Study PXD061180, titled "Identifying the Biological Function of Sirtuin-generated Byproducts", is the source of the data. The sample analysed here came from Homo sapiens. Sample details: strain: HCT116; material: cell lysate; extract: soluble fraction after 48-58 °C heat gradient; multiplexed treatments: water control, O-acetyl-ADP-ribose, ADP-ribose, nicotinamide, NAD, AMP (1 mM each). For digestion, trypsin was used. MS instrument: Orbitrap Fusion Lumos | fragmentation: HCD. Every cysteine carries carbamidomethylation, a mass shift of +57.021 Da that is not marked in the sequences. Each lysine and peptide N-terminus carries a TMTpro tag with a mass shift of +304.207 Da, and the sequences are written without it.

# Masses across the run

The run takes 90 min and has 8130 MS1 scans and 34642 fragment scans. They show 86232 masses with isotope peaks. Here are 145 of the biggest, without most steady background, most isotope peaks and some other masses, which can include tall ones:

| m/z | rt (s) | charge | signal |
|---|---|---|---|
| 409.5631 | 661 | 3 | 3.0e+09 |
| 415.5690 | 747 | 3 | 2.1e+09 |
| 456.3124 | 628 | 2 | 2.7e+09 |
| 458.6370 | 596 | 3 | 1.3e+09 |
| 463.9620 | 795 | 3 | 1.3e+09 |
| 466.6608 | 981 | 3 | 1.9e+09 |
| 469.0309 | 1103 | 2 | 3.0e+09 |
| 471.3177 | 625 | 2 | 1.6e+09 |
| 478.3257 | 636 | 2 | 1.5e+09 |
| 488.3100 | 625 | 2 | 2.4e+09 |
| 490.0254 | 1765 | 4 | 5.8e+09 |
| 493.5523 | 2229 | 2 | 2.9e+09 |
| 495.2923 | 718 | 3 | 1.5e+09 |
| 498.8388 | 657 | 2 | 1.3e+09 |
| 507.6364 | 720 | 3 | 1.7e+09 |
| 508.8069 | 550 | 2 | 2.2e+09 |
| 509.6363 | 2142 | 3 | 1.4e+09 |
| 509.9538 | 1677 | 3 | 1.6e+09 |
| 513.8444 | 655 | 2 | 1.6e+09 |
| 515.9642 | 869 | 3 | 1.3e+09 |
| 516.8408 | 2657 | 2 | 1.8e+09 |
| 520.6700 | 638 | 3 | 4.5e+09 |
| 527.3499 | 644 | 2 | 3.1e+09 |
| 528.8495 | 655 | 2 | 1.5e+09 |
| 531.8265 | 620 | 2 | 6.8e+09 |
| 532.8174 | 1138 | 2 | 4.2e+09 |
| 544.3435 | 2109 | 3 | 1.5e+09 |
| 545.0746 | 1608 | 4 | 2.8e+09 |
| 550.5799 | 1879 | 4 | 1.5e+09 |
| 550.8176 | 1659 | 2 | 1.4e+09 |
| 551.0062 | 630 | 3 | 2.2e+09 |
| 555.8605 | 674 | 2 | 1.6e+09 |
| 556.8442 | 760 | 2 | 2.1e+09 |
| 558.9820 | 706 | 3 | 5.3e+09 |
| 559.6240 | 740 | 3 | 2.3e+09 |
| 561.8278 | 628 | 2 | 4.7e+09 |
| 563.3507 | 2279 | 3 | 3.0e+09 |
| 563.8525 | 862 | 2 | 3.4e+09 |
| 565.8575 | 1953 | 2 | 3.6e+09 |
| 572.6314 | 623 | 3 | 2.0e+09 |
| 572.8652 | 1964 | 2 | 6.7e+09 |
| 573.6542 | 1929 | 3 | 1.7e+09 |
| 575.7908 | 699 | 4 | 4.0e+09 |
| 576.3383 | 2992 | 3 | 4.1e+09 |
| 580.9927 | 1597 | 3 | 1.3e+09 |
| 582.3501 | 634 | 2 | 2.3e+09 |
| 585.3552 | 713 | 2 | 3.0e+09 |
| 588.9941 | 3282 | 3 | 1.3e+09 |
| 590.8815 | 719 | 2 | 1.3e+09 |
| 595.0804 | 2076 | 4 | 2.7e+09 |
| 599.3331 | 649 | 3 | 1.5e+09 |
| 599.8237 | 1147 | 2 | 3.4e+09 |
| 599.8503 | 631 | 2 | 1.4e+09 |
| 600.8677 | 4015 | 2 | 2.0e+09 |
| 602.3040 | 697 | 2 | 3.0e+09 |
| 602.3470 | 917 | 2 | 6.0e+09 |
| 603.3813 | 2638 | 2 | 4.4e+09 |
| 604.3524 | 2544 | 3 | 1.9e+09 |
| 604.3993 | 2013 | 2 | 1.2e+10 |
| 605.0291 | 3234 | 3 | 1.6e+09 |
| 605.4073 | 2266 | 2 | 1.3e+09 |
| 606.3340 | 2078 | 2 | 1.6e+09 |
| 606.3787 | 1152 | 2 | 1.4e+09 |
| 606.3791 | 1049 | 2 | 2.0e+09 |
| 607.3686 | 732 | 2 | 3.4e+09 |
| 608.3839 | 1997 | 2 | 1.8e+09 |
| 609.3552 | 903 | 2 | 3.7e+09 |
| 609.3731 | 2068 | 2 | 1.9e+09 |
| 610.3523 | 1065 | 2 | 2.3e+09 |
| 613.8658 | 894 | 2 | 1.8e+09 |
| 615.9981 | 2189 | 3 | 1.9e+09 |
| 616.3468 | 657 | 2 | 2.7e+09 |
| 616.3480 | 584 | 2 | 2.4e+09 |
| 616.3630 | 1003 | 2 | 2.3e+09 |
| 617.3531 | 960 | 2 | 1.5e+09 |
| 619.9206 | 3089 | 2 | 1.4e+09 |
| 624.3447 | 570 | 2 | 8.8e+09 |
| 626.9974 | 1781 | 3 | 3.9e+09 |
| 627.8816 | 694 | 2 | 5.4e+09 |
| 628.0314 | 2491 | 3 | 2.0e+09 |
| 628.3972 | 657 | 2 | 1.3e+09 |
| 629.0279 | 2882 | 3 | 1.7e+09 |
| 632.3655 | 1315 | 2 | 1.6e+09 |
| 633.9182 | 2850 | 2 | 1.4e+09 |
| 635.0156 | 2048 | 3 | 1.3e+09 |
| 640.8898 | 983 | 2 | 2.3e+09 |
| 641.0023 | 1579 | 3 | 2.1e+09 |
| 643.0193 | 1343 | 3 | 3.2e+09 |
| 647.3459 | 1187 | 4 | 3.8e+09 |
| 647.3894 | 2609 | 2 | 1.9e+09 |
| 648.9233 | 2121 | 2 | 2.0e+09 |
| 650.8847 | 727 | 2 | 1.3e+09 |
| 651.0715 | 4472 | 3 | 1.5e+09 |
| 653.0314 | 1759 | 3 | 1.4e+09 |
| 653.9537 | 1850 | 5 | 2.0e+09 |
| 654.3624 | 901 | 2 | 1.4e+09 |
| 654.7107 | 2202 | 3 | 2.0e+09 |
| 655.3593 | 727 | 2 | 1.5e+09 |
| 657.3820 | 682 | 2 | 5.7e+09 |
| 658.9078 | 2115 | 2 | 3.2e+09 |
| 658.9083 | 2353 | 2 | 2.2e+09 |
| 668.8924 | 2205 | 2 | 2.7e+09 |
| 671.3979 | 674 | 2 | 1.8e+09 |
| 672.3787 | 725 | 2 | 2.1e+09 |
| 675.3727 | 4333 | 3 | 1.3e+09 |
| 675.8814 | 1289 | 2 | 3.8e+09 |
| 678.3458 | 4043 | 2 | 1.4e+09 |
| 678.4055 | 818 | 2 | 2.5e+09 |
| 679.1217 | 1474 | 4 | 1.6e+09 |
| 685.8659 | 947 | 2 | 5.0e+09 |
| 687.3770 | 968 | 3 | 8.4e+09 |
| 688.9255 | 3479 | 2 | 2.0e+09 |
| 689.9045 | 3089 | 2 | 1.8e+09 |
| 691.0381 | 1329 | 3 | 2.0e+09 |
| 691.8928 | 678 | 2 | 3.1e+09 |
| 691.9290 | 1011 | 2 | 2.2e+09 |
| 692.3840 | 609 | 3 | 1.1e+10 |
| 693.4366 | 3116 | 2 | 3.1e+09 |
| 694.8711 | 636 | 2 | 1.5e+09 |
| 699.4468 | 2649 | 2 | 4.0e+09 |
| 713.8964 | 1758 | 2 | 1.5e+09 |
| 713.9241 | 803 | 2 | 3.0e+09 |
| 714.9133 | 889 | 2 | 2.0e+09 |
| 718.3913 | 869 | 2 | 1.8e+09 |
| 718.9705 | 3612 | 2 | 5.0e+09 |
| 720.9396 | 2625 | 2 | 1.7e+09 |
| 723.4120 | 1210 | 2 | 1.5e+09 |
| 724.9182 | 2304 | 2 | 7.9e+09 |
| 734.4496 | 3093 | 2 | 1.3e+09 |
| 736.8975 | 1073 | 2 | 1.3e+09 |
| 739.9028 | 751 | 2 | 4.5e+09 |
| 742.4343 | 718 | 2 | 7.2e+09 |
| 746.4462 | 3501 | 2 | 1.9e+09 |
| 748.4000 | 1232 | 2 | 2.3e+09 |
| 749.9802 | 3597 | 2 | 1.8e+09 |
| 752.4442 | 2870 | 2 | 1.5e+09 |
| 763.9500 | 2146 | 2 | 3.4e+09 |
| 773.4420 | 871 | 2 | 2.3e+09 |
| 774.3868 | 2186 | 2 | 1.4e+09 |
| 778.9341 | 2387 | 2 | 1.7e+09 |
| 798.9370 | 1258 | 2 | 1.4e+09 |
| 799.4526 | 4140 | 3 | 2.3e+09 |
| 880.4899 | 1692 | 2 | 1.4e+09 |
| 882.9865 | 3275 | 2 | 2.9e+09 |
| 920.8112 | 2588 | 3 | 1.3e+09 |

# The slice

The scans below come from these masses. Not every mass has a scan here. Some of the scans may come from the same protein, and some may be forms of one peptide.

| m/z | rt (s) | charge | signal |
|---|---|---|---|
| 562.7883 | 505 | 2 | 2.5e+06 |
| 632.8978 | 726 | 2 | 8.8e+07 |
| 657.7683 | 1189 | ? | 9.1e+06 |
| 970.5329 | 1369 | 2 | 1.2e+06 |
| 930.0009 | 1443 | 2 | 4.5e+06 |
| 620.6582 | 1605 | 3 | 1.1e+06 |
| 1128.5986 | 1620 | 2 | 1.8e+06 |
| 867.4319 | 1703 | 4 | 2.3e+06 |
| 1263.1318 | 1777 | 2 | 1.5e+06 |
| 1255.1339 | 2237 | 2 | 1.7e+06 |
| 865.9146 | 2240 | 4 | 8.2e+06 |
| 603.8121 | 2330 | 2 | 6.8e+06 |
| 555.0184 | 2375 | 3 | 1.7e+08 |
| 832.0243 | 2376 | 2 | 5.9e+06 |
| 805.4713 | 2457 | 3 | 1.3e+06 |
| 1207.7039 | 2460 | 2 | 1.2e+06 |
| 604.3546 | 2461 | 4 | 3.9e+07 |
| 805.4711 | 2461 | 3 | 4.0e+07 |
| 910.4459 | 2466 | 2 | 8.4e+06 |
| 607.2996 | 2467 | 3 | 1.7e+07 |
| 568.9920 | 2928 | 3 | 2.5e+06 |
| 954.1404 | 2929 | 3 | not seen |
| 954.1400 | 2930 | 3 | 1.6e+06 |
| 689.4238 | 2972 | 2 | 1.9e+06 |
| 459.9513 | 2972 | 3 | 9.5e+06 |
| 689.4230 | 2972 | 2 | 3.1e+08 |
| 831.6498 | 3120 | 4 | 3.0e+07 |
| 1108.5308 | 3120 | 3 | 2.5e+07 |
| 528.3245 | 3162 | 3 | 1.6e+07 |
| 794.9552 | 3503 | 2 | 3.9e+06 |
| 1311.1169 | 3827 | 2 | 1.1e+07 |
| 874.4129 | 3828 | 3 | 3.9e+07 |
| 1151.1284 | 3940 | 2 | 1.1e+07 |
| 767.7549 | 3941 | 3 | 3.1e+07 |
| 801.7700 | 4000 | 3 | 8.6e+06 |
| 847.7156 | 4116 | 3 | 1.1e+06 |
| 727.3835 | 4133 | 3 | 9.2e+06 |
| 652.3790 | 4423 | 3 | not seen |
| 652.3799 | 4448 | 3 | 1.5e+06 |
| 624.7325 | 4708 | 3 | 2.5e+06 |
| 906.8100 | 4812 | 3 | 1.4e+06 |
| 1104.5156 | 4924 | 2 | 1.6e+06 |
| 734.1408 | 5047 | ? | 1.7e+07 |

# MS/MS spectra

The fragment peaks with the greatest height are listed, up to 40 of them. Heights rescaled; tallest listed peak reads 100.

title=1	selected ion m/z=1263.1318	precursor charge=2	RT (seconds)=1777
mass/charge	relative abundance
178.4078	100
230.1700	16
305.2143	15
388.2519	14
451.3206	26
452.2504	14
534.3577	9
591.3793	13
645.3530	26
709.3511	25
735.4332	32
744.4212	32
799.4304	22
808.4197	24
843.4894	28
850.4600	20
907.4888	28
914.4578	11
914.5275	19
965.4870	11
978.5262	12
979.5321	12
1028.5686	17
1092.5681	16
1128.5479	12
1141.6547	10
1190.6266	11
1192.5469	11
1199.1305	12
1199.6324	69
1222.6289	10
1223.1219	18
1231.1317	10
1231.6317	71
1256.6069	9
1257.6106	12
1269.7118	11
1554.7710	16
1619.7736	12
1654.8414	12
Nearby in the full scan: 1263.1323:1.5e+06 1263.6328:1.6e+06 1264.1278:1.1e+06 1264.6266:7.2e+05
Interpretation: M(+15.99)QEVVANLQYDDGSGM(+15.99)K [99%]
Ions assigned:
* 451.32 = y1
* 799.43 = y5
* 914.46 = y6
* 1192.55 = y8
* 452.25 = b1
* 709.35 = b3
* 808.42 = b4
* 907.49 = b5
* 978.53 = b6
* 1092.57 = b7
* 534.36 = y2-CH4SO
* 591.38 = y3-CH4SO
* 735.43 = y5-CH4SO
* 850.46 = y6-CH4SO
* 965.49 = y7-CH4SO
* 1128.55 = y8-CH4SO
* 1256.61 = y9-CH4SO
* 1554.77 = y12-CH4SO
* 645.35 = b3-CH4SO
* 744.42 = b4-CH4SO
* 843.49 = b5-CH4SO
* 914.53 = b6-CH4SO
* 1028.57 = b7-CH4SO
* 1141.65 = b8-CH4SO
* 1269.71 = b9-CH4SO
* 1231.13 = p-CH4SO++
* 305.21 = tag ion
* 979.53 = b6 13C
* 1257.61 = y9-CH4SO 13C

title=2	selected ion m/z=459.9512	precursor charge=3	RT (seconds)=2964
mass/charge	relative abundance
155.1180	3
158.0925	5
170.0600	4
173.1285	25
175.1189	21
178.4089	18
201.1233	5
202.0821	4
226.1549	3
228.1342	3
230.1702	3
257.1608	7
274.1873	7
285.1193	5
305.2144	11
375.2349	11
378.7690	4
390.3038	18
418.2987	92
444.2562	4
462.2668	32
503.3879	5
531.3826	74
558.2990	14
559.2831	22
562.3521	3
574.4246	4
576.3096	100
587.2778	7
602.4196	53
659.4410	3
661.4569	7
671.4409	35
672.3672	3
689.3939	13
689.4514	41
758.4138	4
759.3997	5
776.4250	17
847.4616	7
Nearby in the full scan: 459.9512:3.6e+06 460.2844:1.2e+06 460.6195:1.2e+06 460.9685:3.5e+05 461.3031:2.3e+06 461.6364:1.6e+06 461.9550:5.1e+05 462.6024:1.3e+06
Interpretation: LLASINSTVR [99%]
Ions assigned:
* 175.12 = y1
* 274.19 = y2
* 375.23 = y3
* 462.27 = y4
* 576.31 = y5
* 689.39 = y6
* 776.43 = y7
* 847.46 = y8
* 418.30 = b1
* 531.38 = b2
* 602.42 = b3
* 689.45 = b4
* 158.09 = y1-NH3
* 257.16 = y2-NH3
* 444.26 = y4-H2O
* 558.30 = y5-H2O
* 559.28 = y5-NH3
* 672.37 = y6-NH3
* 758.41 = y7-H2O
* 759.40 = y7-NH3
* 671.44 = b4-H2O
* 390.30 = a1
* 503.39 = a2
* 574.42 = a3
* 661.46 = a4
* 173.13 = SI-CO internal
* 201.12 = SI internal
* 202.08 = NS internal
* 228.13 = IN internal
* 305.21 = tag ion

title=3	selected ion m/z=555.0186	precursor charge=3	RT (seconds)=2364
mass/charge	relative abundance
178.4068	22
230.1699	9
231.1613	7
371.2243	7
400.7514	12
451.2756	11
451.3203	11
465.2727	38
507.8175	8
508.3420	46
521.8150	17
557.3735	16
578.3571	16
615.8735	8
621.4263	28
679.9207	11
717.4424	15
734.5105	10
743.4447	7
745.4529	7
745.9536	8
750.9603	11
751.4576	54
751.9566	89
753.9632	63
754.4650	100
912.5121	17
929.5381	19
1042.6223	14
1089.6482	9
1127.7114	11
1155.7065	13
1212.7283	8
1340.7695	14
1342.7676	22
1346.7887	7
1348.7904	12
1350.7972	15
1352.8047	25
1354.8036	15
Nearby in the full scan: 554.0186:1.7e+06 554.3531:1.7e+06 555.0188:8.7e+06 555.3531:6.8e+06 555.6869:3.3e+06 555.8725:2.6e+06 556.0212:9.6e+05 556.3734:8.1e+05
Interpretation: RIPEEILGK [99%]
Ions assigned:
* 451.32 = y1
* 508.34 = y2
* 621.43 = y3
* 734.51 = y4
* 1089.65 = y7
* 231.16 = b1++
* 400.75 = b4++
* 929.54 = b5
* 465.27 = b5++
* 1042.62 = b6
* 521.82 = b6++
* 1155.71 = b7
* 578.36 = b7++
* 1212.73 = b8
* 557.37 = b2-NH3
* 912.51 = b5-NH3
* 1127.71 = a7

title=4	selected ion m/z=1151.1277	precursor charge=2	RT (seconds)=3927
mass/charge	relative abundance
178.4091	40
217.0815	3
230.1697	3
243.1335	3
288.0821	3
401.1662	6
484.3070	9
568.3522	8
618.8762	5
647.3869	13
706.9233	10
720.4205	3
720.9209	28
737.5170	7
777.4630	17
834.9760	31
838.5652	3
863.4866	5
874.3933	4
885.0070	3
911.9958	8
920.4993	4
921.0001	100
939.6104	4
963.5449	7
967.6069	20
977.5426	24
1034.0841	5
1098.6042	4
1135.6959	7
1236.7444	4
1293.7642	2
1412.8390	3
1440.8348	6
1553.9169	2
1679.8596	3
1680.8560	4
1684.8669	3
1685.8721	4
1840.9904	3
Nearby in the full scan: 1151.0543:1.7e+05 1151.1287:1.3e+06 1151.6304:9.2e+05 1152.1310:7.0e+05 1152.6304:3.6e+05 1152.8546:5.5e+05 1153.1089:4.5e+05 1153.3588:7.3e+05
Interpretation: KTEPATGFIDGDLIES [99%]
Ions assigned:
* 737.52 = b1
* 838.57 = b2
* 967.61 = b3
* 1135.70 = b5
* 1236.74 = b6
* 1293.76 = b7
* 1440.83 = b8
* 720.92 = b8++
* 1553.92 = b9
* 777.46 = b9++
* 834.98 = b10++
* 863.49 = b11++
* 1840.99 = b12
* 921.00 = b12++
* 977.54 = b13++
* 1034.08 = b14++
* 1098.60 = b15++
* 217.08 = y2-H2O
* 912.00 = b12-H2O++
* 939.61 = a3
* 1412.84 = a8
* 243.13 = IE internal
* 288.08 = DGD internal
* 401.17 = IDGD internal

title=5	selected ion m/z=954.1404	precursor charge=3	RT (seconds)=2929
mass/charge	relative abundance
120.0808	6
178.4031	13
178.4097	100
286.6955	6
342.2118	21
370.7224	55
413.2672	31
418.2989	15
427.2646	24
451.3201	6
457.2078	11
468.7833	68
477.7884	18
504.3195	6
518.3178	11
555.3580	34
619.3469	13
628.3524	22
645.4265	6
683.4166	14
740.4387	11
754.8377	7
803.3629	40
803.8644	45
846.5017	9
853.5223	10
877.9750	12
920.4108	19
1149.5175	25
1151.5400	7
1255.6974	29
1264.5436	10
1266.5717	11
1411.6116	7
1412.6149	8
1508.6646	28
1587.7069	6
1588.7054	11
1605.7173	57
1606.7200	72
Interpretation: LHQGITVSDPPFDTQPRPDDSFS [99%]
Ions assigned:
* 920.41 = y8
* 1149.52 = y10
* 1264.54 = y11
* 1411.61 = y12
* 1508.66 = y13
* 754.84 = y13++
* 1605.72 = y14
* 803.36 = y14++
* 418.30 = b1
* 555.36 = b2
* 683.42 = b3
* 342.21 = b3++
* 740.44 = b4
* 370.72 = b4++
* 853.52 = b5
* 427.26 = b5++
* 477.79 = b6++
* 1255.70 = b9
* 628.35 = b9++
* 1587.71 = y14-H2O
* 1588.71 = y14-NH3
* 468.78 = b6-H2O++
* 518.32 = b7-H2O++
* 619.35 = b9-H2O++
* 457.21 = DPPF internal
* 120.08 = imm(F)
* 803.86 = y14++ 13C
* 1412.61 = y12 13C
* 1606.72 = y14 13C

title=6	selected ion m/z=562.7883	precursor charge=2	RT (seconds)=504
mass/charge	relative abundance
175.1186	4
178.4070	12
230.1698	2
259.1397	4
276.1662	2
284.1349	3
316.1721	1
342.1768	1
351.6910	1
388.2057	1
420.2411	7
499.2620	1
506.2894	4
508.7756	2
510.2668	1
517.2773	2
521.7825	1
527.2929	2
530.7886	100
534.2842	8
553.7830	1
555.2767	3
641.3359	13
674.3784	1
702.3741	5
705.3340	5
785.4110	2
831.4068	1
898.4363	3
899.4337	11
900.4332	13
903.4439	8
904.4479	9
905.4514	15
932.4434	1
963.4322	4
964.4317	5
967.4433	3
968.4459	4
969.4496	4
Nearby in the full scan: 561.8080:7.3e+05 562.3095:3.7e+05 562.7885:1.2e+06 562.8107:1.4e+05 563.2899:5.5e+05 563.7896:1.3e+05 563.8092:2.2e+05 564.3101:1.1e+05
Interpretation: DNPAM(+15.99)TR [99%]
Ions assigned:
* 175.12 = y1
* 276.17 = y2
* 705.33 = y6
* 420.24 = b1
* 534.28 = b2
* 702.37 = b4
* 259.14 = y2-NH3
* 527.29 = y5-CH4SO
* 641.34 = y6-CH4SO
* 785.41 = b5-CH4SO
* 932.44 = b6-H2O
* 506.29 = a2
* 674.38 = a4
* 530.79 = p-CH4SO++
* 553.78 = p-H2O++

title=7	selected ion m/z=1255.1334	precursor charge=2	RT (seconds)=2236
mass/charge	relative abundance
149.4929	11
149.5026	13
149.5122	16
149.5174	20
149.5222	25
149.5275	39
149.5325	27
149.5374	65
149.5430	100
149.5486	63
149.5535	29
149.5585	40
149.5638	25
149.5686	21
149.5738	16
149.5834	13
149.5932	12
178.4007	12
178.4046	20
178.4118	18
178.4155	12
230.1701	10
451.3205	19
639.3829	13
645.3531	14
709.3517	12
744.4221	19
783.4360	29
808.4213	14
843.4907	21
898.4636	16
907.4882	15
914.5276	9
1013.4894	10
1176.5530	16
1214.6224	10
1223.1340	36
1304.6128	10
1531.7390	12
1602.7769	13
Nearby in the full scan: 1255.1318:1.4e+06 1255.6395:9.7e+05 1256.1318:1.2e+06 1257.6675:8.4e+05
Relative to scan 1, this peptide measures about 16.00 Da lighter. Shared peaks include that scan's b3, b4, b5 and y1. Moved by the same mass: scan 1's y5 to 783.44, y6 to 898.46, y8 to 1176.55.
Interpretation: M(+15.99)QEVVANLQYDDGSGMK [99%]
Ions assigned:
* 451.32 = y1
* 639.38 = y3
* 783.44 = y5
* 898.46 = y6
* 1013.49 = y7
* 1176.55 = y8
* 1304.61 = y9
* 1531.74 = y11
* 1602.78 = y12
* 709.35 = b3
* 808.42 = b4
* 907.49 = b5
* 645.35 = b3-CH4SO
* 744.42 = b4-CH4SO
* 843.49 = b5-CH4SO
* 914.53 = b6-CH4SO
* 1223.13 = p-CH4SO++

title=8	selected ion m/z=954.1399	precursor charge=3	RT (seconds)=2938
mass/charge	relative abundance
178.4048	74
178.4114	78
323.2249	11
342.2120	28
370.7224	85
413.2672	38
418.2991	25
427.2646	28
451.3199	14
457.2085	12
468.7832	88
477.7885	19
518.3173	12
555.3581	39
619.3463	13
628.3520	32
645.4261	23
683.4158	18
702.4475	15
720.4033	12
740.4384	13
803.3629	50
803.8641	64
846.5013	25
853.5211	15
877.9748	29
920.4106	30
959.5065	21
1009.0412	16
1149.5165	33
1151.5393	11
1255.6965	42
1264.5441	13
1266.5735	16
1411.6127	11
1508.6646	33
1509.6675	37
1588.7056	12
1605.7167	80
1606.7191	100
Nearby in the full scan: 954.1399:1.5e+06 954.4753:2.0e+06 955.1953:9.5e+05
Same precursor as scan 5 and at about the same time. The peaks in common include that scan's b9++, y8, y10, y11, y12, y13, y14 and y14++.
Interpretation: LHQGITVSDPPFDTQPRPDDSFS [99%]
Ions assigned:
* 920.41 = y8
* 1149.52 = y10
* 1264.54 = y11
* 1411.61 = y12
* 1508.66 = y13
* 1605.72 = y14
* 803.36 = y14++
* 418.30 = b1
* 555.36 = b2
* 683.42 = b3
* 342.21 = b3++
* 740.44 = b4
* 370.72 = b4++
* 853.52 = b5
* 427.26 = b5++
* 477.79 = b6++
* 1255.70 = b9
* 628.35 = b9++
* 1588.71 = y14-NH3
* 468.78 = b6-H2O++
* 518.32 = b7-H2O++
* 619.35 = b9-H2O++
* 457.21 = DPPF internal
* 803.86 = y14++ 13C
* 1509.67 = y13 13C
* 1606.72 = y14 13C

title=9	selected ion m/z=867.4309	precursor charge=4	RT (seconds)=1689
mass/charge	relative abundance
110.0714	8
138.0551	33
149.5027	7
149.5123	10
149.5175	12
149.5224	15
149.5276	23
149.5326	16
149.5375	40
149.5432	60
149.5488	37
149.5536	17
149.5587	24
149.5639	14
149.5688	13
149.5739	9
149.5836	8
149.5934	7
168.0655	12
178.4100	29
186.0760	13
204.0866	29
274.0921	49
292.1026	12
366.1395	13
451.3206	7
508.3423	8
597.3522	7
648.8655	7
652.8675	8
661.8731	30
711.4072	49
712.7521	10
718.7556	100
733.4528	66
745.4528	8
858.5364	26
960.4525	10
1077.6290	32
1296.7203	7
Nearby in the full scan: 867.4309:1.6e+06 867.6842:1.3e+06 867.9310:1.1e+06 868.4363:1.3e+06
Interpretation: LQAAGLPHT(+1312.46)EVPQGK [90%]
Ions assigned:
* 451.32 = y1
* 508.34 = y2
* 733.45 = y4
* 1296.72 = y9
* 648.87 = y9++
* 745.45 = b5
* 858.54 = b6
* 597.35 = b9++
* 661.87 = b10++
* 711.41 = b11++
* 652.87 = b10-H2O++
* 138.06 = ox HexNAc fragment
* 168.07 = ox HexNAc-2H2O
* 186.08 = ox HexNAc-H2O
* 204.09 = ox HexNAc
* 274.09 = ox NeuAc-H2O
* 292.10 = ox NeuAc
* 366.14 = ox HexHexNAc
* 718.76 = Y0+++
* 1077.63 = Y0++
* 110.07 = imm(H)

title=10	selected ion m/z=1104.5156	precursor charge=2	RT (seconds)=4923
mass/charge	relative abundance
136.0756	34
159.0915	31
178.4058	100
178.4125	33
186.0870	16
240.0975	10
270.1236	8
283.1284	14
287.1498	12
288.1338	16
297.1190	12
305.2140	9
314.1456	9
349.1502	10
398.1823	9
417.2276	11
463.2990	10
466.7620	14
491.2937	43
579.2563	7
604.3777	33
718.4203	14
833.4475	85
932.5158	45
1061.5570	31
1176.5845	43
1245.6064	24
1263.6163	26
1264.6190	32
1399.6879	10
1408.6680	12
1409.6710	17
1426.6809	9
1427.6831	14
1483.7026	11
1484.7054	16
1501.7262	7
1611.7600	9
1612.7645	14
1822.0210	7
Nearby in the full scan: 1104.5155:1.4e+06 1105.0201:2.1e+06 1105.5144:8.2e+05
Interpretation: WINDVEDSYGQQWTY [99%]
Ions assigned:
* 283.13 = y2
* 491.29 = b1
* 604.38 = b2
* 718.42 = b3
* 833.45 = b4
* 932.52 = b5
* 1061.56 = b6
* 1176.58 = b7
* 1263.62 = b8
* 1426.68 = b9
* 1483.70 = b10
* 1611.76 = b11
* 579.26 = y4-H2O
* 1245.61 = b8-H2O
* 1408.67 = b9-H2O
* 463.30 = a1
* 186.09 = GQ internal
* 270.12 = WT-H2O internal
* 288.13 = WT internal
* 314.15 = GQQ internal
* 349.15 = YGQ internal
* 136.08 = imm(Y)
* 159.09 = imm(W)
* 305.21 = tag ion
* 1264.62 = b8 13C
* 1409.67 = b9-H2O 13C
* 1427.68 = b9 13C
* 1484.71 = b10 13C
* 1612.76 = b11 13C

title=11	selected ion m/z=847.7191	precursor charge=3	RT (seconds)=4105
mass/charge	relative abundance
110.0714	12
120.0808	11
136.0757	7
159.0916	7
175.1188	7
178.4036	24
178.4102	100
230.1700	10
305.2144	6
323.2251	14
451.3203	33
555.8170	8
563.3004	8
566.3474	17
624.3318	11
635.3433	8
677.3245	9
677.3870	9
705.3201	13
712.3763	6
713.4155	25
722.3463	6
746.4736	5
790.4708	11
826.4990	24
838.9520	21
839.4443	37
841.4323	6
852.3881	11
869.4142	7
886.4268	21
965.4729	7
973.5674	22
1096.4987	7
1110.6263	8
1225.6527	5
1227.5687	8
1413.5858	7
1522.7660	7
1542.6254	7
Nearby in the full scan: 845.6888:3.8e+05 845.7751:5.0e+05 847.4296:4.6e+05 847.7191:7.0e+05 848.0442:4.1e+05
Interpretation: FGDFDIEDSDSCHFNYLR [90%]
Ions assigned:
* 175.12 = y1
* 712.38 = y5
* 1096.50 = y8
* 1413.59 = y11
* 1542.63 = y12
* 624.33 = b3
* 886.43 = b5
* 110.07 = imm(H)
* 120.08 = imm(F)
* 136.08 = imm(Y)
* 305.21 = tag ion

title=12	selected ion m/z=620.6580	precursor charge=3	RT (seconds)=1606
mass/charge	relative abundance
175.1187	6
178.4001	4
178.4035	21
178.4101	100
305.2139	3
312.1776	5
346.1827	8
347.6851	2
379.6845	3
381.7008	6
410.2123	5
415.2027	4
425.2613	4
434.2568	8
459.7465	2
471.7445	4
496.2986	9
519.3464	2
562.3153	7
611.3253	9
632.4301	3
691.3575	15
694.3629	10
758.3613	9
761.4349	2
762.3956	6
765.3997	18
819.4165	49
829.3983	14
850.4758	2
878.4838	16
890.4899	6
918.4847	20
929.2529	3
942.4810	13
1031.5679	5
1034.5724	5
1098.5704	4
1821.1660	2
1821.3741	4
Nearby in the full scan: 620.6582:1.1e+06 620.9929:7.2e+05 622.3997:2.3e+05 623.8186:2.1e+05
Interpretation: EQEAGVLAM(+15.99)DALHR [99%]
Ions assigned:
* 175.12 = y1
* 312.18 = y2
* 425.26 = y3
* 496.30 = y4
* 611.33 = y5
* 758.36 = y6
* 379.68 = y6++
* 829.40 = y7
* 415.20 = y7++
* 942.48 = y8
* 471.74 = y8++
* 1098.57 = y10
* 434.26 = b1
* 562.32 = b2
* 691.36 = b3
* 762.40 = b4
* 819.42 = b5
* 918.48 = b6
* 1031.57 = b7
* 694.36 = y6-CH4SO
* 347.69 = y6-CH4SO++
* 765.40 = y7-CH4SO
* 878.48 = y8-CH4SO
* 1034.57 = y10-CH4SO
* 890.49 = a6
* 305.21 = tag ion

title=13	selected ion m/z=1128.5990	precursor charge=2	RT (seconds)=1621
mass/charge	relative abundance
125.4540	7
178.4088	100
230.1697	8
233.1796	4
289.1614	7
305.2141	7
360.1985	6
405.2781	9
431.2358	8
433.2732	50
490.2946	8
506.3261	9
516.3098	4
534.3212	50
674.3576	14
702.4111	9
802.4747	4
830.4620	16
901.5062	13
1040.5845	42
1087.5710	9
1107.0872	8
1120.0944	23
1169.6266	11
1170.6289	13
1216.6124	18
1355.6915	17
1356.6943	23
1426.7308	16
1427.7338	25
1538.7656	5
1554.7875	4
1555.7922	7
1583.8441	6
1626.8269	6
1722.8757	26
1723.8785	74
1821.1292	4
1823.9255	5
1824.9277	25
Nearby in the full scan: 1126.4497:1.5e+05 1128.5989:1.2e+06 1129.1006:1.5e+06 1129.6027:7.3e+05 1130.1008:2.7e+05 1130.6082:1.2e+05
Interpretation: QTPAQAGEEPLGVGSVAAGGR [99%]
Ions assigned:
* 289.16 = y3
* 360.20 = y4
* 431.24 = y5
* 674.36 = y8
* 1040.58 = y12
* 1169.63 = y13
* 1355.69 = y15
* 1554.79 = y17
* 1722.88 = y19
* 1823.93 = y20
* 433.27 = b1
* 534.32 = b2
* 702.41 = b4
* 830.46 = b5
* 901.51 = b6
* 1087.57 = b8
* 1216.61 = b9
* 516.31 = b2-H2O
* 405.28 = a1
* 506.33 = a2
* 802.47 = a5
* 1120.09 = p-NH3++
* 305.21 = tag ion
* 1170.63 = y13 13C
* 1356.69 = y15 13C
* 1555.79 = y17 13C

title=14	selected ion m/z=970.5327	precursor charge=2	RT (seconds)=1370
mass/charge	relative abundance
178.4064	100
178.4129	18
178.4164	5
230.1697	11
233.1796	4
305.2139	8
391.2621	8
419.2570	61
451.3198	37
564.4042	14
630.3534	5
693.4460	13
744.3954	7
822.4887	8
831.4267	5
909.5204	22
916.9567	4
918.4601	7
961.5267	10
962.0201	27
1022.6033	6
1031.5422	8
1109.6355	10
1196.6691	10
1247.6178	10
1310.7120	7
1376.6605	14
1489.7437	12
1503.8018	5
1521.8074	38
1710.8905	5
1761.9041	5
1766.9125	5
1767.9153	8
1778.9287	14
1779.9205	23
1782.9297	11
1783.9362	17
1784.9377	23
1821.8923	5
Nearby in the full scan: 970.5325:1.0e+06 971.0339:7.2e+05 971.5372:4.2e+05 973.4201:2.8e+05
Interpretation: NPNNSSLSEEIK [99%]
Ions assigned:
* 451.32 = y1
* 564.40 = y2
* 693.45 = y3
* 822.49 = y4
* 909.52 = y5
* 1022.60 = y6
* 1109.64 = y7
* 1196.67 = y8
* 1310.71 = y9
* 1521.81 = y11
* 419.26 = b1
* 630.35 = b3
* 744.40 = b4
* 831.43 = b5
* 918.46 = b6
* 1031.54 = b7
* 1247.62 = b9
* 1376.66 = b10
* 1489.74 = b11
* 1503.80 = y11-H2O
* 391.26 = a1
* 961.53 = p-H2O++
* 962.02 = p-NH3++
* 305.21 = tag ion

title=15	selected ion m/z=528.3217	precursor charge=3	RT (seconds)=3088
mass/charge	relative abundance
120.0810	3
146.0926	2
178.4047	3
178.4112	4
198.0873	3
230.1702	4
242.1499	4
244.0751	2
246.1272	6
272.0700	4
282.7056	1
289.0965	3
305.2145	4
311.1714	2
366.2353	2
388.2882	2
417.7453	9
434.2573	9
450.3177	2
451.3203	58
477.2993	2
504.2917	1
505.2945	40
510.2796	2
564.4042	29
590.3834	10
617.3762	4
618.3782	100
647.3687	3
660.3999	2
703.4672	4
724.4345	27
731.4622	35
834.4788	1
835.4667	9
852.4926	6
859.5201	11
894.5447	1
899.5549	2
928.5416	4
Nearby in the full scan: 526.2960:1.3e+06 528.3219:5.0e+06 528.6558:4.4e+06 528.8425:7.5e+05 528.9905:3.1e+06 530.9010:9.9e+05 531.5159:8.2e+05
Interpretation: EALIQCLK [99%]
Ions assigned:
* 451.32 = y1
* 564.40 = y2
* 282.71 = y2++
* 724.43 = y3
* 852.49 = y4
* 434.26 = b1
* 505.29 = b2
* 618.38 = b3
* 731.46 = b4
* 859.52 = b5
* 834.48 = y4-H2O
* 835.47 = y4-NH3
* 477.30 = a2
* 590.38 = a3
* 703.47 = a4
* 242.15 = IQ internal
* 289.10 = QC internal
* 305.21 = tag ion

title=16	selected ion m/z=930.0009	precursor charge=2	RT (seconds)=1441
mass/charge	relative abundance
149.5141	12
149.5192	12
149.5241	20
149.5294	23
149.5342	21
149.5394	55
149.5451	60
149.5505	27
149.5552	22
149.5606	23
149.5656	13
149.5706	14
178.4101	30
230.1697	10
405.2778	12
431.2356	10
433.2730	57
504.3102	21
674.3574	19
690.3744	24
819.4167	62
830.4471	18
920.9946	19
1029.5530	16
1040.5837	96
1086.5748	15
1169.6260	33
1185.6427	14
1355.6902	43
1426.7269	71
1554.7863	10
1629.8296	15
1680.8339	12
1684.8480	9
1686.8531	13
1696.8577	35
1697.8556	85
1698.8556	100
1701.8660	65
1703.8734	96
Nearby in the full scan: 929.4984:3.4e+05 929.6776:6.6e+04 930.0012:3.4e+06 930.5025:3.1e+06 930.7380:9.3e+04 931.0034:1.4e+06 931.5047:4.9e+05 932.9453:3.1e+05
Against scan 13, the neutral mass is about 397.20 Da lighter. Shared peaks include scan 13's b1, y5, y8, y12, y13 and y15. Shifted by that mass: that scan's b6 to 504.31 (b2 here), b8 to 690.37 (b4 here), b9 to 819.42 (b5 here), y20 to 1426.73 (y16 here).
Interpretation: QAGEEPLGVGSVAAGGR [99%]
Ions assigned:
* 431.24 = y5
* 674.36 = y8
* 830.45 = y10
* 1040.58 = y12
* 1169.63 = y13
* 1355.69 = y15
* 1426.73 = y16
* 433.27 = b1
* 504.31 = b2
* 690.37 = b4
* 819.42 = b5
* 1029.55 = b7
* 1086.57 = b8
* 1185.64 = b9
* 405.28 = a1
* 920.99 = p-H2O++

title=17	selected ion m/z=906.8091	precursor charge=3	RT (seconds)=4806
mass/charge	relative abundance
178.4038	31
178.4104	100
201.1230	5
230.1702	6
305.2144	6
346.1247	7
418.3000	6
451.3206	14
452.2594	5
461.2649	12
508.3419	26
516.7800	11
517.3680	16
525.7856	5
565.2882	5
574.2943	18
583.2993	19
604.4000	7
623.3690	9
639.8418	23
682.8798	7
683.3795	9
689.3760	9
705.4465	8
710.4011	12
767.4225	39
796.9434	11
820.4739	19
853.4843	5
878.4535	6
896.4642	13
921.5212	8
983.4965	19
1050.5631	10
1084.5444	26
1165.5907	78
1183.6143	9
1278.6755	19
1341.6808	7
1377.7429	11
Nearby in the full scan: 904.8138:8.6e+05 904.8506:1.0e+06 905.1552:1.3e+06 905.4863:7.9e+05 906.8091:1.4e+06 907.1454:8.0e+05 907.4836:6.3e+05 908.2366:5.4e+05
Interpretation: LVSTDTEDIVSAVTSEGSDGK [99%]
Ions assigned:
* 451.32 = y1
* 508.34 = y2
* 623.37 = y3
* 710.40 = y4
* 767.42 = y5
* 896.46 = y6
* 983.50 = y7
* 1084.54 = y8
* 1183.61 = y9
* 1341.68 = y11
* 418.30 = b1
* 517.37 = b2
* 604.40 = b3
* 705.45 = b4
* 820.47 = b5
* 921.52 = b6
* 1050.56 = b7
* 1165.59 = b8
* 1278.68 = b9
* 1377.74 = b10
* 878.45 = y6-H2O
* 583.30 = y9-H2O++
* 201.12 = VT internal
* 346.12 = DTE internal
* 305.21 = tag ion

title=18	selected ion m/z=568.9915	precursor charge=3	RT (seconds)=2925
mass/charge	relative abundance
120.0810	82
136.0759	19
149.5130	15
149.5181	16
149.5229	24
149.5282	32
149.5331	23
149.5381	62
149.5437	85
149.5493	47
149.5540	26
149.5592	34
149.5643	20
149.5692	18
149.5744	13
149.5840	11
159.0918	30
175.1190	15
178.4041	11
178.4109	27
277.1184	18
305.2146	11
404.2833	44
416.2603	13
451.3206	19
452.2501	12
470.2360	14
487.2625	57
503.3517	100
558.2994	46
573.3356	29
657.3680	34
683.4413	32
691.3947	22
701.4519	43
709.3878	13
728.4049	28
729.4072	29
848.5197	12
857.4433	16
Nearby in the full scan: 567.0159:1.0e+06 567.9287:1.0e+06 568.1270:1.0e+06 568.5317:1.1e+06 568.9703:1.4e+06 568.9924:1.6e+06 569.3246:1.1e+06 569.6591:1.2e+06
Interpretation: VVPTFEAVAPQSR [99%]
Ions assigned:
* 175.12 = y1
* 487.26 = y4
* 558.30 = y5
* 657.37 = y6
* 728.40 = y7
* 857.44 = y8
* 404.28 = b1
* 503.35 = b2
* 701.45 = b4
* 848.52 = b5
* 470.24 = y4-NH3
* 683.44 = b4-H2O
* 277.12 = FE internal
* 120.08 = imm(F)
* 305.21 = tag ion

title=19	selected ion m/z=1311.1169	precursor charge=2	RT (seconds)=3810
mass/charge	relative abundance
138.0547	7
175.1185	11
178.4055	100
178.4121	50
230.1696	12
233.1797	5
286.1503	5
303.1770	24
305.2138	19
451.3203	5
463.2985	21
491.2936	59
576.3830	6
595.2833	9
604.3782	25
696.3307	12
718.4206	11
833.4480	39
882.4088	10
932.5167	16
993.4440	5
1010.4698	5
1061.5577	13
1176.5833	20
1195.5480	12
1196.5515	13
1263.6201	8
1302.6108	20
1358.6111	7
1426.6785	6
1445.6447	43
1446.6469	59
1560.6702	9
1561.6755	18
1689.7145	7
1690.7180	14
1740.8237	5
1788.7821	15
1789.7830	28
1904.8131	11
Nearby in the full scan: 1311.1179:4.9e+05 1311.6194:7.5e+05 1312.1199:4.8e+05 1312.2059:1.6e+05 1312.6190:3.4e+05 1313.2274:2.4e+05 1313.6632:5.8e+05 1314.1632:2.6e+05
Relative to scan 10, this peptide measures about 413.20 Da heavier. Recurring here: scan 10's b2, b3, b4, b5, b6, b7, b8 and b9. Shifted by that mass: that scan's y2 to 696.33 (y5 here).
Interpretation: WINDVEDSYGQQWTYEQR [99%]
Ions assigned:
* 175.12 = y1
* 303.18 = y2
* 595.28 = y4
* 696.33 = y5
* 882.41 = y6
* 1010.47 = y7
* 1195.55 = y9
* 1358.61 = y10
* 1445.64 = y11
* 1560.67 = y12
* 1689.71 = y13
* 1788.78 = y14
* 491.29 = b1
* 604.38 = b2
* 718.42 = b3
* 833.45 = b4
* 932.52 = b5
* 1061.56 = b6
* 1176.58 = b7
* 1263.62 = b8
* 1426.68 = b9
* 286.15 = y2-NH3
* 993.44 = y7-NH3
* 463.30 = a1
* 576.38 = a2
* 1302.61 = p-NH3++
* 305.21 = tag ion
* 1196.55 = y9 13C
* 1446.65 = y11 13C
* 1690.72 = y13 13C
* 1789.78 = y14 13C

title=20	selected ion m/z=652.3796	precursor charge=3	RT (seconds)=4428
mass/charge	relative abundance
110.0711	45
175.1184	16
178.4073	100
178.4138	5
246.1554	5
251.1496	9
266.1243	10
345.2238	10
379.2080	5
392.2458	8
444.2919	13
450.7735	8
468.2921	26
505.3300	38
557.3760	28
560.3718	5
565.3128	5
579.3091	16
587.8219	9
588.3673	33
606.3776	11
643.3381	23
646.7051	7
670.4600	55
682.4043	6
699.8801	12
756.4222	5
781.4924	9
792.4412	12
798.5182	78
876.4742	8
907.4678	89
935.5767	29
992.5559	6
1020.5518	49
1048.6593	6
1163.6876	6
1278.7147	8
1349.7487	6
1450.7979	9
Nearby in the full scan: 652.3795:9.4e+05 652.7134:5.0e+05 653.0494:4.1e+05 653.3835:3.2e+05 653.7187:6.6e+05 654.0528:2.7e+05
Interpretation: SITADDLHQLLVVAR [99%]
Ions assigned:
* 175.12 = y1
* 246.16 = y2
* 345.22 = y3
* 444.29 = y4
* 557.38 = y5
* 670.46 = y6
* 798.52 = y7
* 935.58 = y8
* 468.29 = y8++
* 1048.66 = y9
* 1163.69 = y10
* 1278.71 = y11
* 1349.75 = y12
* 1450.80 = y13
* 392.25 = b1
* 505.33 = b2
* 606.38 = b3
* 792.44 = b5
* 907.47 = b6
* 1020.55 = b7
* 579.31 = b8++
* 643.34 = b9++
* 699.88 = b10++
* 756.42 = b11++
* 781.49 = y7-NH3
* 588.37 = b3-H2O
* 992.56 = a7
* 646.71 = p-NH3+++
* 251.15 = LH internal
* 266.12 = HQ internal
* 379.21 = LHQ internal
* 110.07 = imm(H)

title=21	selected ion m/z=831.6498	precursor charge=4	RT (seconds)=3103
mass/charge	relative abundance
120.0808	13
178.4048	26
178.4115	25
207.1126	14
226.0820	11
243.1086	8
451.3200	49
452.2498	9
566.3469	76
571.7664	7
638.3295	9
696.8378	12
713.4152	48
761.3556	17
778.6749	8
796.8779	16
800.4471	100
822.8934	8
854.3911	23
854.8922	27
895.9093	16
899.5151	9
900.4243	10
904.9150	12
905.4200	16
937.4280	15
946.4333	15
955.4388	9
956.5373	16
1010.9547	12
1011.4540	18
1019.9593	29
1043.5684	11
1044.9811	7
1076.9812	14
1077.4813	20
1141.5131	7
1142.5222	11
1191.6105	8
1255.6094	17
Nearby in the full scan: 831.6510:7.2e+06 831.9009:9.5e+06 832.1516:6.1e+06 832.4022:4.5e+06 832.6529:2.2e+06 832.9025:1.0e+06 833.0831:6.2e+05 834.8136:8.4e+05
Interpretation: M(+15.99)WFDNQIHEADTTENQSGVSFDK [99%]
Ions assigned:
* 451.32 = y1
* 566.35 = y2
* 713.42 = y3
* 800.45 = y4
* 899.52 = y5
* 956.54 = y6
* 1043.57 = y7
* 452.25 = b1
* 638.33 = b2
* 900.42 = b4
* 1142.52 = b6
* 1255.61 = b7
* 696.84 = b8++
* 761.36 = b9++
* 796.88 = b10++
* 854.39 = b11++
* 904.92 = b12++
* 955.44 = b13++
* 1019.96 = b14++
* 1076.98 = b15++
* 1191.61 = b7-CH4SO
* 895.91 = b12-H2O++
* 946.43 = b13-H2O++
* 1010.95 = b14-H2O++
* 1011.45 = b14-NH3++
* 243.11 = NQ internal
* 120.08 = imm(F)
* 854.89 = b11++ 13C
* 905.42 = b12++ 13C
* 1077.48 = b15++ 13C

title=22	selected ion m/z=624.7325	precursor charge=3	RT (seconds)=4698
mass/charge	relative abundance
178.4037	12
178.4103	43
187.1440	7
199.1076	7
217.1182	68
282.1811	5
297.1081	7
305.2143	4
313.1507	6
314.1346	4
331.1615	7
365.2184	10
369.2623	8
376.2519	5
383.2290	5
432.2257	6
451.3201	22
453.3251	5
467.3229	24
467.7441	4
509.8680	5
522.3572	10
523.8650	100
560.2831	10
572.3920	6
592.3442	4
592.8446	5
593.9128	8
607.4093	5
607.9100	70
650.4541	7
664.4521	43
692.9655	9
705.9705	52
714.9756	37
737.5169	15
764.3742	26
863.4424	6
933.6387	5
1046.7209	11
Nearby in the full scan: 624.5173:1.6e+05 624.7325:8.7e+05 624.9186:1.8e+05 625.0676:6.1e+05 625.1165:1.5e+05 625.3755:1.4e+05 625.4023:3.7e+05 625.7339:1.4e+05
Interpretation: KPVLPALTINPT [99%]
Ions assigned:
* 217.12 = y2
* 331.16 = y3
* 737.52 = b1
* 369.26 = b1++
* 933.64 = b3
* 467.32 = b3++
* 1046.72 = b4
* 523.87 = b4++
* 572.39 = b5++
* 607.91 = b6++
* 664.45 = b7++
* 714.98 = b8++
* 199.11 = y2-H2O
* 313.15 = y3-H2O
* 314.13 = y3-NH3
* 705.97 = b8-H2O++
* 282.18 = LPA internal
* 383.23 = PALT internal
* 305.21 = tag ion

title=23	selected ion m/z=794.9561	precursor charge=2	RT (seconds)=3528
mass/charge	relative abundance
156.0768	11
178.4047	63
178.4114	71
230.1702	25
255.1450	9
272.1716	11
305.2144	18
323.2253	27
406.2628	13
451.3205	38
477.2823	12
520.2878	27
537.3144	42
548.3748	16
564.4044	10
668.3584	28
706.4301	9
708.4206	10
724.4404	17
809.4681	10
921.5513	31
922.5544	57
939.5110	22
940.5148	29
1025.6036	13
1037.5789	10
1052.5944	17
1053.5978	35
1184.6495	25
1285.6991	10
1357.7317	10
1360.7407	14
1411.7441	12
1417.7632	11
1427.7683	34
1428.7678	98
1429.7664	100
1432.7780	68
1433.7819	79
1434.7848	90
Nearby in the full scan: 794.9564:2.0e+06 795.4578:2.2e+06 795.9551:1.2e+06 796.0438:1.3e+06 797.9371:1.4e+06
Interpretation: none found

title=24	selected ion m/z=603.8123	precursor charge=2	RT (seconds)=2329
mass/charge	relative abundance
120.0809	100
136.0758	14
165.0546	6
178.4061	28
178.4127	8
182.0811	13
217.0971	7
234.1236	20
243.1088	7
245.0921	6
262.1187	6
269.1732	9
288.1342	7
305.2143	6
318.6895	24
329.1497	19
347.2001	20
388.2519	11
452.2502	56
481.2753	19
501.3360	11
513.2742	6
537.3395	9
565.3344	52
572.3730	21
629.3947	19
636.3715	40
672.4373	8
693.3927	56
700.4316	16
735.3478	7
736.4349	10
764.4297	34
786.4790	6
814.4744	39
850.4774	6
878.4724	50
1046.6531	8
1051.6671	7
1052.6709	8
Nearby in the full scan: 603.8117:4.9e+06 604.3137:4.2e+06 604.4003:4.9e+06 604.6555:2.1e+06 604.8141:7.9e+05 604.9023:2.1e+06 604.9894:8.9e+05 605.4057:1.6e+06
Interpretation: M(+15.99)IAGANFY [99%]
Ions assigned:
* 182.08 = y1
* 329.15 = y2
* 452.25 = b1
* 565.33 = b2
* 636.37 = b3
* 693.39 = b4
* 764.43 = b5
* 878.47 = b6
* 501.34 = b2-CH4SO
* 572.37 = b3-CH4SO
* 629.39 = b4-CH4SO
* 700.43 = b5-CH4SO
* 814.47 = b6-CH4SO
* 537.34 = a2
* 736.43 = a5
* 850.48 = a6
* 234.12 = NF-CO internal
* 243.11 = GAN internal
* 262.12 = NF internal
* 120.08 = imm(F)
* 136.08 = imm(Y)
* 305.21 = tag ion

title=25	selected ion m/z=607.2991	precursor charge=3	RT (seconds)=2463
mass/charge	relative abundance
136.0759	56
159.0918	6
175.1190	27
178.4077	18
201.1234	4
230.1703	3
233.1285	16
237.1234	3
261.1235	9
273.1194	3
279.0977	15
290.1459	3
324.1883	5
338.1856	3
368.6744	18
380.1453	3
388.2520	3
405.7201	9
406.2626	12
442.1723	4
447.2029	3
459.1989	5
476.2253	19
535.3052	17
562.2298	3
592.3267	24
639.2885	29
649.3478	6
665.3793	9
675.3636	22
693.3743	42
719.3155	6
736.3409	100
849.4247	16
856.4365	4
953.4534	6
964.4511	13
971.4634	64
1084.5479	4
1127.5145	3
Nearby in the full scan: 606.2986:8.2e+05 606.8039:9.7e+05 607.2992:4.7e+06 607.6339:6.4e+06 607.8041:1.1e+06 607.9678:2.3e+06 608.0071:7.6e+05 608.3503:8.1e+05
Interpretation: TEGTYDLPYWDR [99%]
Ions assigned:
* 175.12 = y1
* 290.15 = y2
* 476.23 = y3
* 639.29 = y4
* 736.34 = y5
* 368.67 = y5++
* 849.42 = y6
* 964.45 = y7
* 1127.51 = y8
* 406.26 = b1
* 535.31 = b2
* 592.33 = b3
* 693.37 = b4
* 856.44 = b5
* 971.46 = b6
* 1084.55 = b7
* 273.12 = y2-NH3
* 459.20 = y3-NH3
* 719.32 = y5-NH3
* 675.36 = b4-H2O
* 953.45 = b6-H2O
* 665.38 = a4
* 233.13 = PY-CO internal
* 261.12 = PY internal
* 279.10 = YD internal
* 380.15 = TYD internal
* 447.20 = PYW internal
* 562.23 = PYWD internal
* 136.08 = imm(Y)
* 159.09 = imm(W)

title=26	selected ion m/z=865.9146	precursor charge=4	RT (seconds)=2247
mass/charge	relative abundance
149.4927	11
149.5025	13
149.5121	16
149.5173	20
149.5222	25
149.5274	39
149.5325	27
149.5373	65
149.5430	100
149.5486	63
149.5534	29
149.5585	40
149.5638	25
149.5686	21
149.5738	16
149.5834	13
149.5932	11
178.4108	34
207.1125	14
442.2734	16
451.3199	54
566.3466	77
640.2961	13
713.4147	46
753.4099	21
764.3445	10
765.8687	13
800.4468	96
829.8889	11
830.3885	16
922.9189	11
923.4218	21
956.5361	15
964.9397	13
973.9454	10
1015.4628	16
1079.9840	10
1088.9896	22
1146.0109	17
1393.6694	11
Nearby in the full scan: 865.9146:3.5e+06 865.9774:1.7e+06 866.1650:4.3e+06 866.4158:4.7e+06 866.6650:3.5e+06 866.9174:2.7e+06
Relative to scan 21, this peptide measures about 137.06 Da heavier. Shared peaks include that scan's y1, y2, y3, y4 and y6. Shifted by that mass, divided by the ion's charge: that scan's b9++ to 829.89 (b10++ here), b11++ to 922.92 (b12++ here).
Interpretation: HM(+15.99)WFDNQIHEADTTENQSGVSFDK [80%]; else HMW(+15.99)FDNQIHEADTTENQSGVSFDK [5%]
Localization is not certain.
Ions assigned, taking the likeliest candidate:
* 451.32 = y1
* 566.35 = y2
* 713.41 = y3
* 800.45 = y4
* 956.54 = y6
* 442.27 = b1
* 640.30 = b7++
* 829.89 = b10++
* 922.92 = b12++
* 964.94 = b13-NH3++
* 1015.46 = b14-NH3++
* 1079.98 = b15-NH3++
* 830.39 = b10++ 13C
* 923.42 = b12++ 13C

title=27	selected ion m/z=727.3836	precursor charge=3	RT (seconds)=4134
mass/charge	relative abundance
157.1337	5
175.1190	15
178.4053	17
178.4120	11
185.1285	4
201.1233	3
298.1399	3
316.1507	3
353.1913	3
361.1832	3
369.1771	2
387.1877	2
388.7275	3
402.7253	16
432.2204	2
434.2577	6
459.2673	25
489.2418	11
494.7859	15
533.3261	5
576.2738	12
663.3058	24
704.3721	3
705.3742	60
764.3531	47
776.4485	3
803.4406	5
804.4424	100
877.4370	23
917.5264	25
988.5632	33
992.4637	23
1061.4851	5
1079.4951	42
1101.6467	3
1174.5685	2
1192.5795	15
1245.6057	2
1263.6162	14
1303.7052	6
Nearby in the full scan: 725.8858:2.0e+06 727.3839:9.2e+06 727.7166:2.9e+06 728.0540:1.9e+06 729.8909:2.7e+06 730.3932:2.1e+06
Interpretation: EVGDVIALSDITSSGAADR [99%]
Ions assigned:
* 175.12 = y1
* 361.18 = y3
* 432.22 = y4
* 489.24 = y5
* 576.27 = y6
* 663.31 = y7
* 764.35 = y8
* 877.44 = y9
* 992.46 = y10
* 1079.50 = y11
* 1192.58 = y12
* 1263.62 = y13
* 434.26 = b1
* 533.33 = b2
* 705.37 = b4
* 804.44 = b5
* 917.53 = b6
* 988.56 = b7
* 1101.65 = b8
* 1303.71 = b10
* 1061.49 = y11-H2O
* 1174.57 = y12-H2O
* 1245.61 = y13-H2O
* 776.45 = a5
* 157.13 = IA-CO internal
* 185.13 = IA internal
* 201.12 = LS internal
* 298.14 = LSD-H2O internal
* 316.15 = LSD internal
* 387.19 = ALSD internal

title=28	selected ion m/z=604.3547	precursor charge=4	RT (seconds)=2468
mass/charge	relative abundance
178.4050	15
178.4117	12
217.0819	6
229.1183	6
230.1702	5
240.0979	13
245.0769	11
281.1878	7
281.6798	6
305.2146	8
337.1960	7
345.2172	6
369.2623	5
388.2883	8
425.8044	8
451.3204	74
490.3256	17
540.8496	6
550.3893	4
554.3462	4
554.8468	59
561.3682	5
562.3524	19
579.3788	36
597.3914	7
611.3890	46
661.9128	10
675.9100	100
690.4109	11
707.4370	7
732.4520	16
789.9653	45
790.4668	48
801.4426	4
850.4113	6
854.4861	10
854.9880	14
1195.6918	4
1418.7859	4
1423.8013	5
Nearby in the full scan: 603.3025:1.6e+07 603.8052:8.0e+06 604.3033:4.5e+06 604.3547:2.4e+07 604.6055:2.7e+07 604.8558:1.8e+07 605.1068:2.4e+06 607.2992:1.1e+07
Interpretation: KLEELELDEQQK [99%]
Ions assigned:
* 451.32 = y1
* 579.38 = y2
* 707.44 = y3
* 369.26 = b1++
* 425.80 = b2++
* 490.33 = b3++
* 554.85 = b4++
* 611.39 = b5++
* 675.91 = b6++
* 732.45 = b7++
* 789.97 = b8++
* 854.49 = b9++
* 561.37 = y2-H2O
* 562.35 = y2-NH3
* 281.68 = y2-NH3++
* 690.41 = y3-NH3
* 217.08 = DE-CO internal
* 229.12 = LD internal
* 245.08 = DE internal
* 305.21 = tag ion
* 790.47 = b8++ 13C
* 854.99 = b9++ 13C

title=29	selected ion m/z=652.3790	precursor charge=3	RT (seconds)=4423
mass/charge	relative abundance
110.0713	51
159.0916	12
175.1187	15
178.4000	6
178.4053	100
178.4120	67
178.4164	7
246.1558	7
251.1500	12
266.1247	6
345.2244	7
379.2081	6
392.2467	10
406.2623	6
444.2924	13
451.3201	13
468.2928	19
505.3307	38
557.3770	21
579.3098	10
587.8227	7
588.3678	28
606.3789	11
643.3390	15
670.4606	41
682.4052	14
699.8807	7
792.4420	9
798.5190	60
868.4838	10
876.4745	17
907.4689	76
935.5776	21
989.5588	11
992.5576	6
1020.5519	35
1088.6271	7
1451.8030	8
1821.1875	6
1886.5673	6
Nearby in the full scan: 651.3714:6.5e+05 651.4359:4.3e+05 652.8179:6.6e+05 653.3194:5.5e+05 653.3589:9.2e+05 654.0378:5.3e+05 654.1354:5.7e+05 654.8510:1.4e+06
Same precursor as scan 20 and at about the same time. Recurring here: that scan's y2, y3, y4, y5, y6, y7, y8 and y8++.
Interpretation: SITADDLHQLLVVAR [99%]
Ions assigned:
* 175.12 = y1
* 246.16 = y2
* 345.22 = y3
* 444.29 = y4
* 557.38 = y5
* 670.46 = y6
* 798.52 = y7
* 935.58 = y8
* 468.29 = y8++
* 392.25 = b1
* 505.33 = b2
* 606.38 = b3
* 792.44 = b5
* 907.47 = b6
* 1020.55 = b7
* 579.31 = b8++
* 643.34 = b9++
* 699.88 = b10++
* 588.37 = b3-H2O
* 992.56 = a7
* 251.15 = LH internal
* 266.12 = HQ internal
* 379.21 = LHQ internal
* 110.07 = imm(H)

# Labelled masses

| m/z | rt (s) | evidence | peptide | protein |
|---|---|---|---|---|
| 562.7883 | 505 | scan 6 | DNPAM(+15.99)TR | HARS1 |
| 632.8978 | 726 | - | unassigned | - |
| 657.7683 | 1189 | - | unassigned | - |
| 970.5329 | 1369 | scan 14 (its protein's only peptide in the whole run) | NPNNSSLSEEIK | FERRY3 (rests on one peptide) |
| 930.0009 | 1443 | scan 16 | QAGEEPLGVGSVAAGGR | HARS1 |
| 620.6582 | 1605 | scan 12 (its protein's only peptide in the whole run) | EQEAGVLAM(+15.99)DALHR | BTAF1 (rests on one peptide) |
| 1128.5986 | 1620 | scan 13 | QTPAQAGEEPLGVGSVAAGGR | HARS1 |
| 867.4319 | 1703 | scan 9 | LQAAGLPHT(+1312.46)EVPQGK | GOLM1 |
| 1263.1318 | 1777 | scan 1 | M(+15.99)QEVVANLQYDDGSGM(+15.99)K | DDB1 |
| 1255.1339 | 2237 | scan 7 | M(+15.99)QEVVANLQYDDGSGMK | DDB1 |
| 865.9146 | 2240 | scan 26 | HM(+15.99)WFDNQIHEADTTENQSGVSFDK (site uncertain) | ATP1A1 |
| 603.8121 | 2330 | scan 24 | M(+15.99)IAGANFY | PAPSS2 |
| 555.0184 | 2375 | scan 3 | RIPEEILGK | MAP2K2 |
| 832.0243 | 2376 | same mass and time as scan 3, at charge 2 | RIPEEILGK | MAP2K2 |
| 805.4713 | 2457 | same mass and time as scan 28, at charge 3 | KLEELELDEQQK | MAP2K2 |
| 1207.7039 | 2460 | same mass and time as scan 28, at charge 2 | KLEELELDEQQK | MAP2K2 |
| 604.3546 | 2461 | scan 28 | KLEELELDEQQK | MAP2K2 |
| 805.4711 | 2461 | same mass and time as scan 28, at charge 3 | KLEELELDEQQK | MAP2K2 |
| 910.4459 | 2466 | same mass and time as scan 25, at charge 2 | TEGTYDLPYWDR | DCBLD2 |
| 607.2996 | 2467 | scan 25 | TEGTYDLPYWDR | DCBLD2 |
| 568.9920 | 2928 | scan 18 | VVPTFEAVAPQSR | HAUS5 |
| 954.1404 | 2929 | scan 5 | LHQGITVSDPPFDTQPRPDDSFS | GRAMD1A |
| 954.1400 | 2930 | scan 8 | LHQGITVSDPPFDTQPRPDDSFS | GRAMD1A |
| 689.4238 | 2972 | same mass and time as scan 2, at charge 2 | LLASINSTVR | DDB1 |
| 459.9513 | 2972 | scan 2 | LLASINSTVR | DDB1 |
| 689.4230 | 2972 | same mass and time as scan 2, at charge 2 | LLASINSTVR | DDB1 |
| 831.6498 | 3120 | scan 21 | M(+15.99)WFDNQIHEADTTENQSGVSFDK | ATP1A1 |
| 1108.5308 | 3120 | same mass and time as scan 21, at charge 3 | M(+15.99)WFDNQIHEADTTENQSGVSFDK | ATP1A1 |
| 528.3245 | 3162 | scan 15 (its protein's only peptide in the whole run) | EALIQCLK | CDK5RAP2 (rests on one peptide) |
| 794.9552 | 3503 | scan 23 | unassigned | - |
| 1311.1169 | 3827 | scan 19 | WINDVEDSYGQQWTYEQR | ATP1A1 |
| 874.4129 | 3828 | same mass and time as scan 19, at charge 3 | WINDVEDSYGQQWTYEQR | ATP1A1 |
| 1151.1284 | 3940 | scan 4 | KTEPATGFIDGDLIES | DDB1 |
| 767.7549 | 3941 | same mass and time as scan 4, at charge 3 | KTEPATGFIDGDLIES | DDB1 |
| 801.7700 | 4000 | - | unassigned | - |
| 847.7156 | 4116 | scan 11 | FGDFDIEDSDSCHFNYLR | DCBLD2 |
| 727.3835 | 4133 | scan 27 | EVGDVIALSDITSSGAADR | GRAMD1A |
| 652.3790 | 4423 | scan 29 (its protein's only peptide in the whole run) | SITADDLHQLLVVAR | MCMBP (rests on one peptide) |
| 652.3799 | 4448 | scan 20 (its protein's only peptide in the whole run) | SITADDLHQLLVVAR | MCMBP (rests on one peptide) |
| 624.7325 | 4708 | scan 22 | KPVLPALTINPT | MAP2K2 |
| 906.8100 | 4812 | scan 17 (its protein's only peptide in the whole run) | LVSTDTEDIVSAVTSEGSDGK | ZNF827 (rests on one peptide) |
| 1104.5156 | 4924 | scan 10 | WINDVEDSYGQQWTY | ATP1A1 |
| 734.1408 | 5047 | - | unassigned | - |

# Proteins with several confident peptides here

- Scans 1, 2, 4 and 7: 3 peptides of DNA damage-binding protein 1 (DDB1, Q16531). These scans cover residues 880-889, 1081-1096 and 1105-1121 of its 1140 residues.
- Scans 3, 22 and 28: 3 peptides of Dual specificity mitogen-activated protein kinase kinase 2 (MAP2K2, P36507). These scans cover residues 6-17, 40-51 and 164-172 of its 400 residues.
- Scans 5, 8 and 27: 2 peptides of Protein Aster-A (GRAMD1A, Q96CP6). These scans cover residues 244-262 and 702-724 of its 724 residues.
- Scans 6, 13 and 16: 3 peptides of Histidine--tRNA ligase, cytoplasmic (HARS1, P12081). These scans cover residues 159-165 and 342-362 of its 509 residues.
- Scans 10, 19, 21 and 26: 4 peptides of Sodium/potassium-transporting ATPase subunit alpha-1 (ATP1A1, P05023). These scans cover residues 390-413 and 894-911 of its 1023 residues.
- Scans 11 and 25: 2 peptides of Discoidin, CUB and LCCL domain-containing protein 2 (DCBLD2, Q96PD2). These scans cover residues 115-132 and 561-572 of its 775 residues.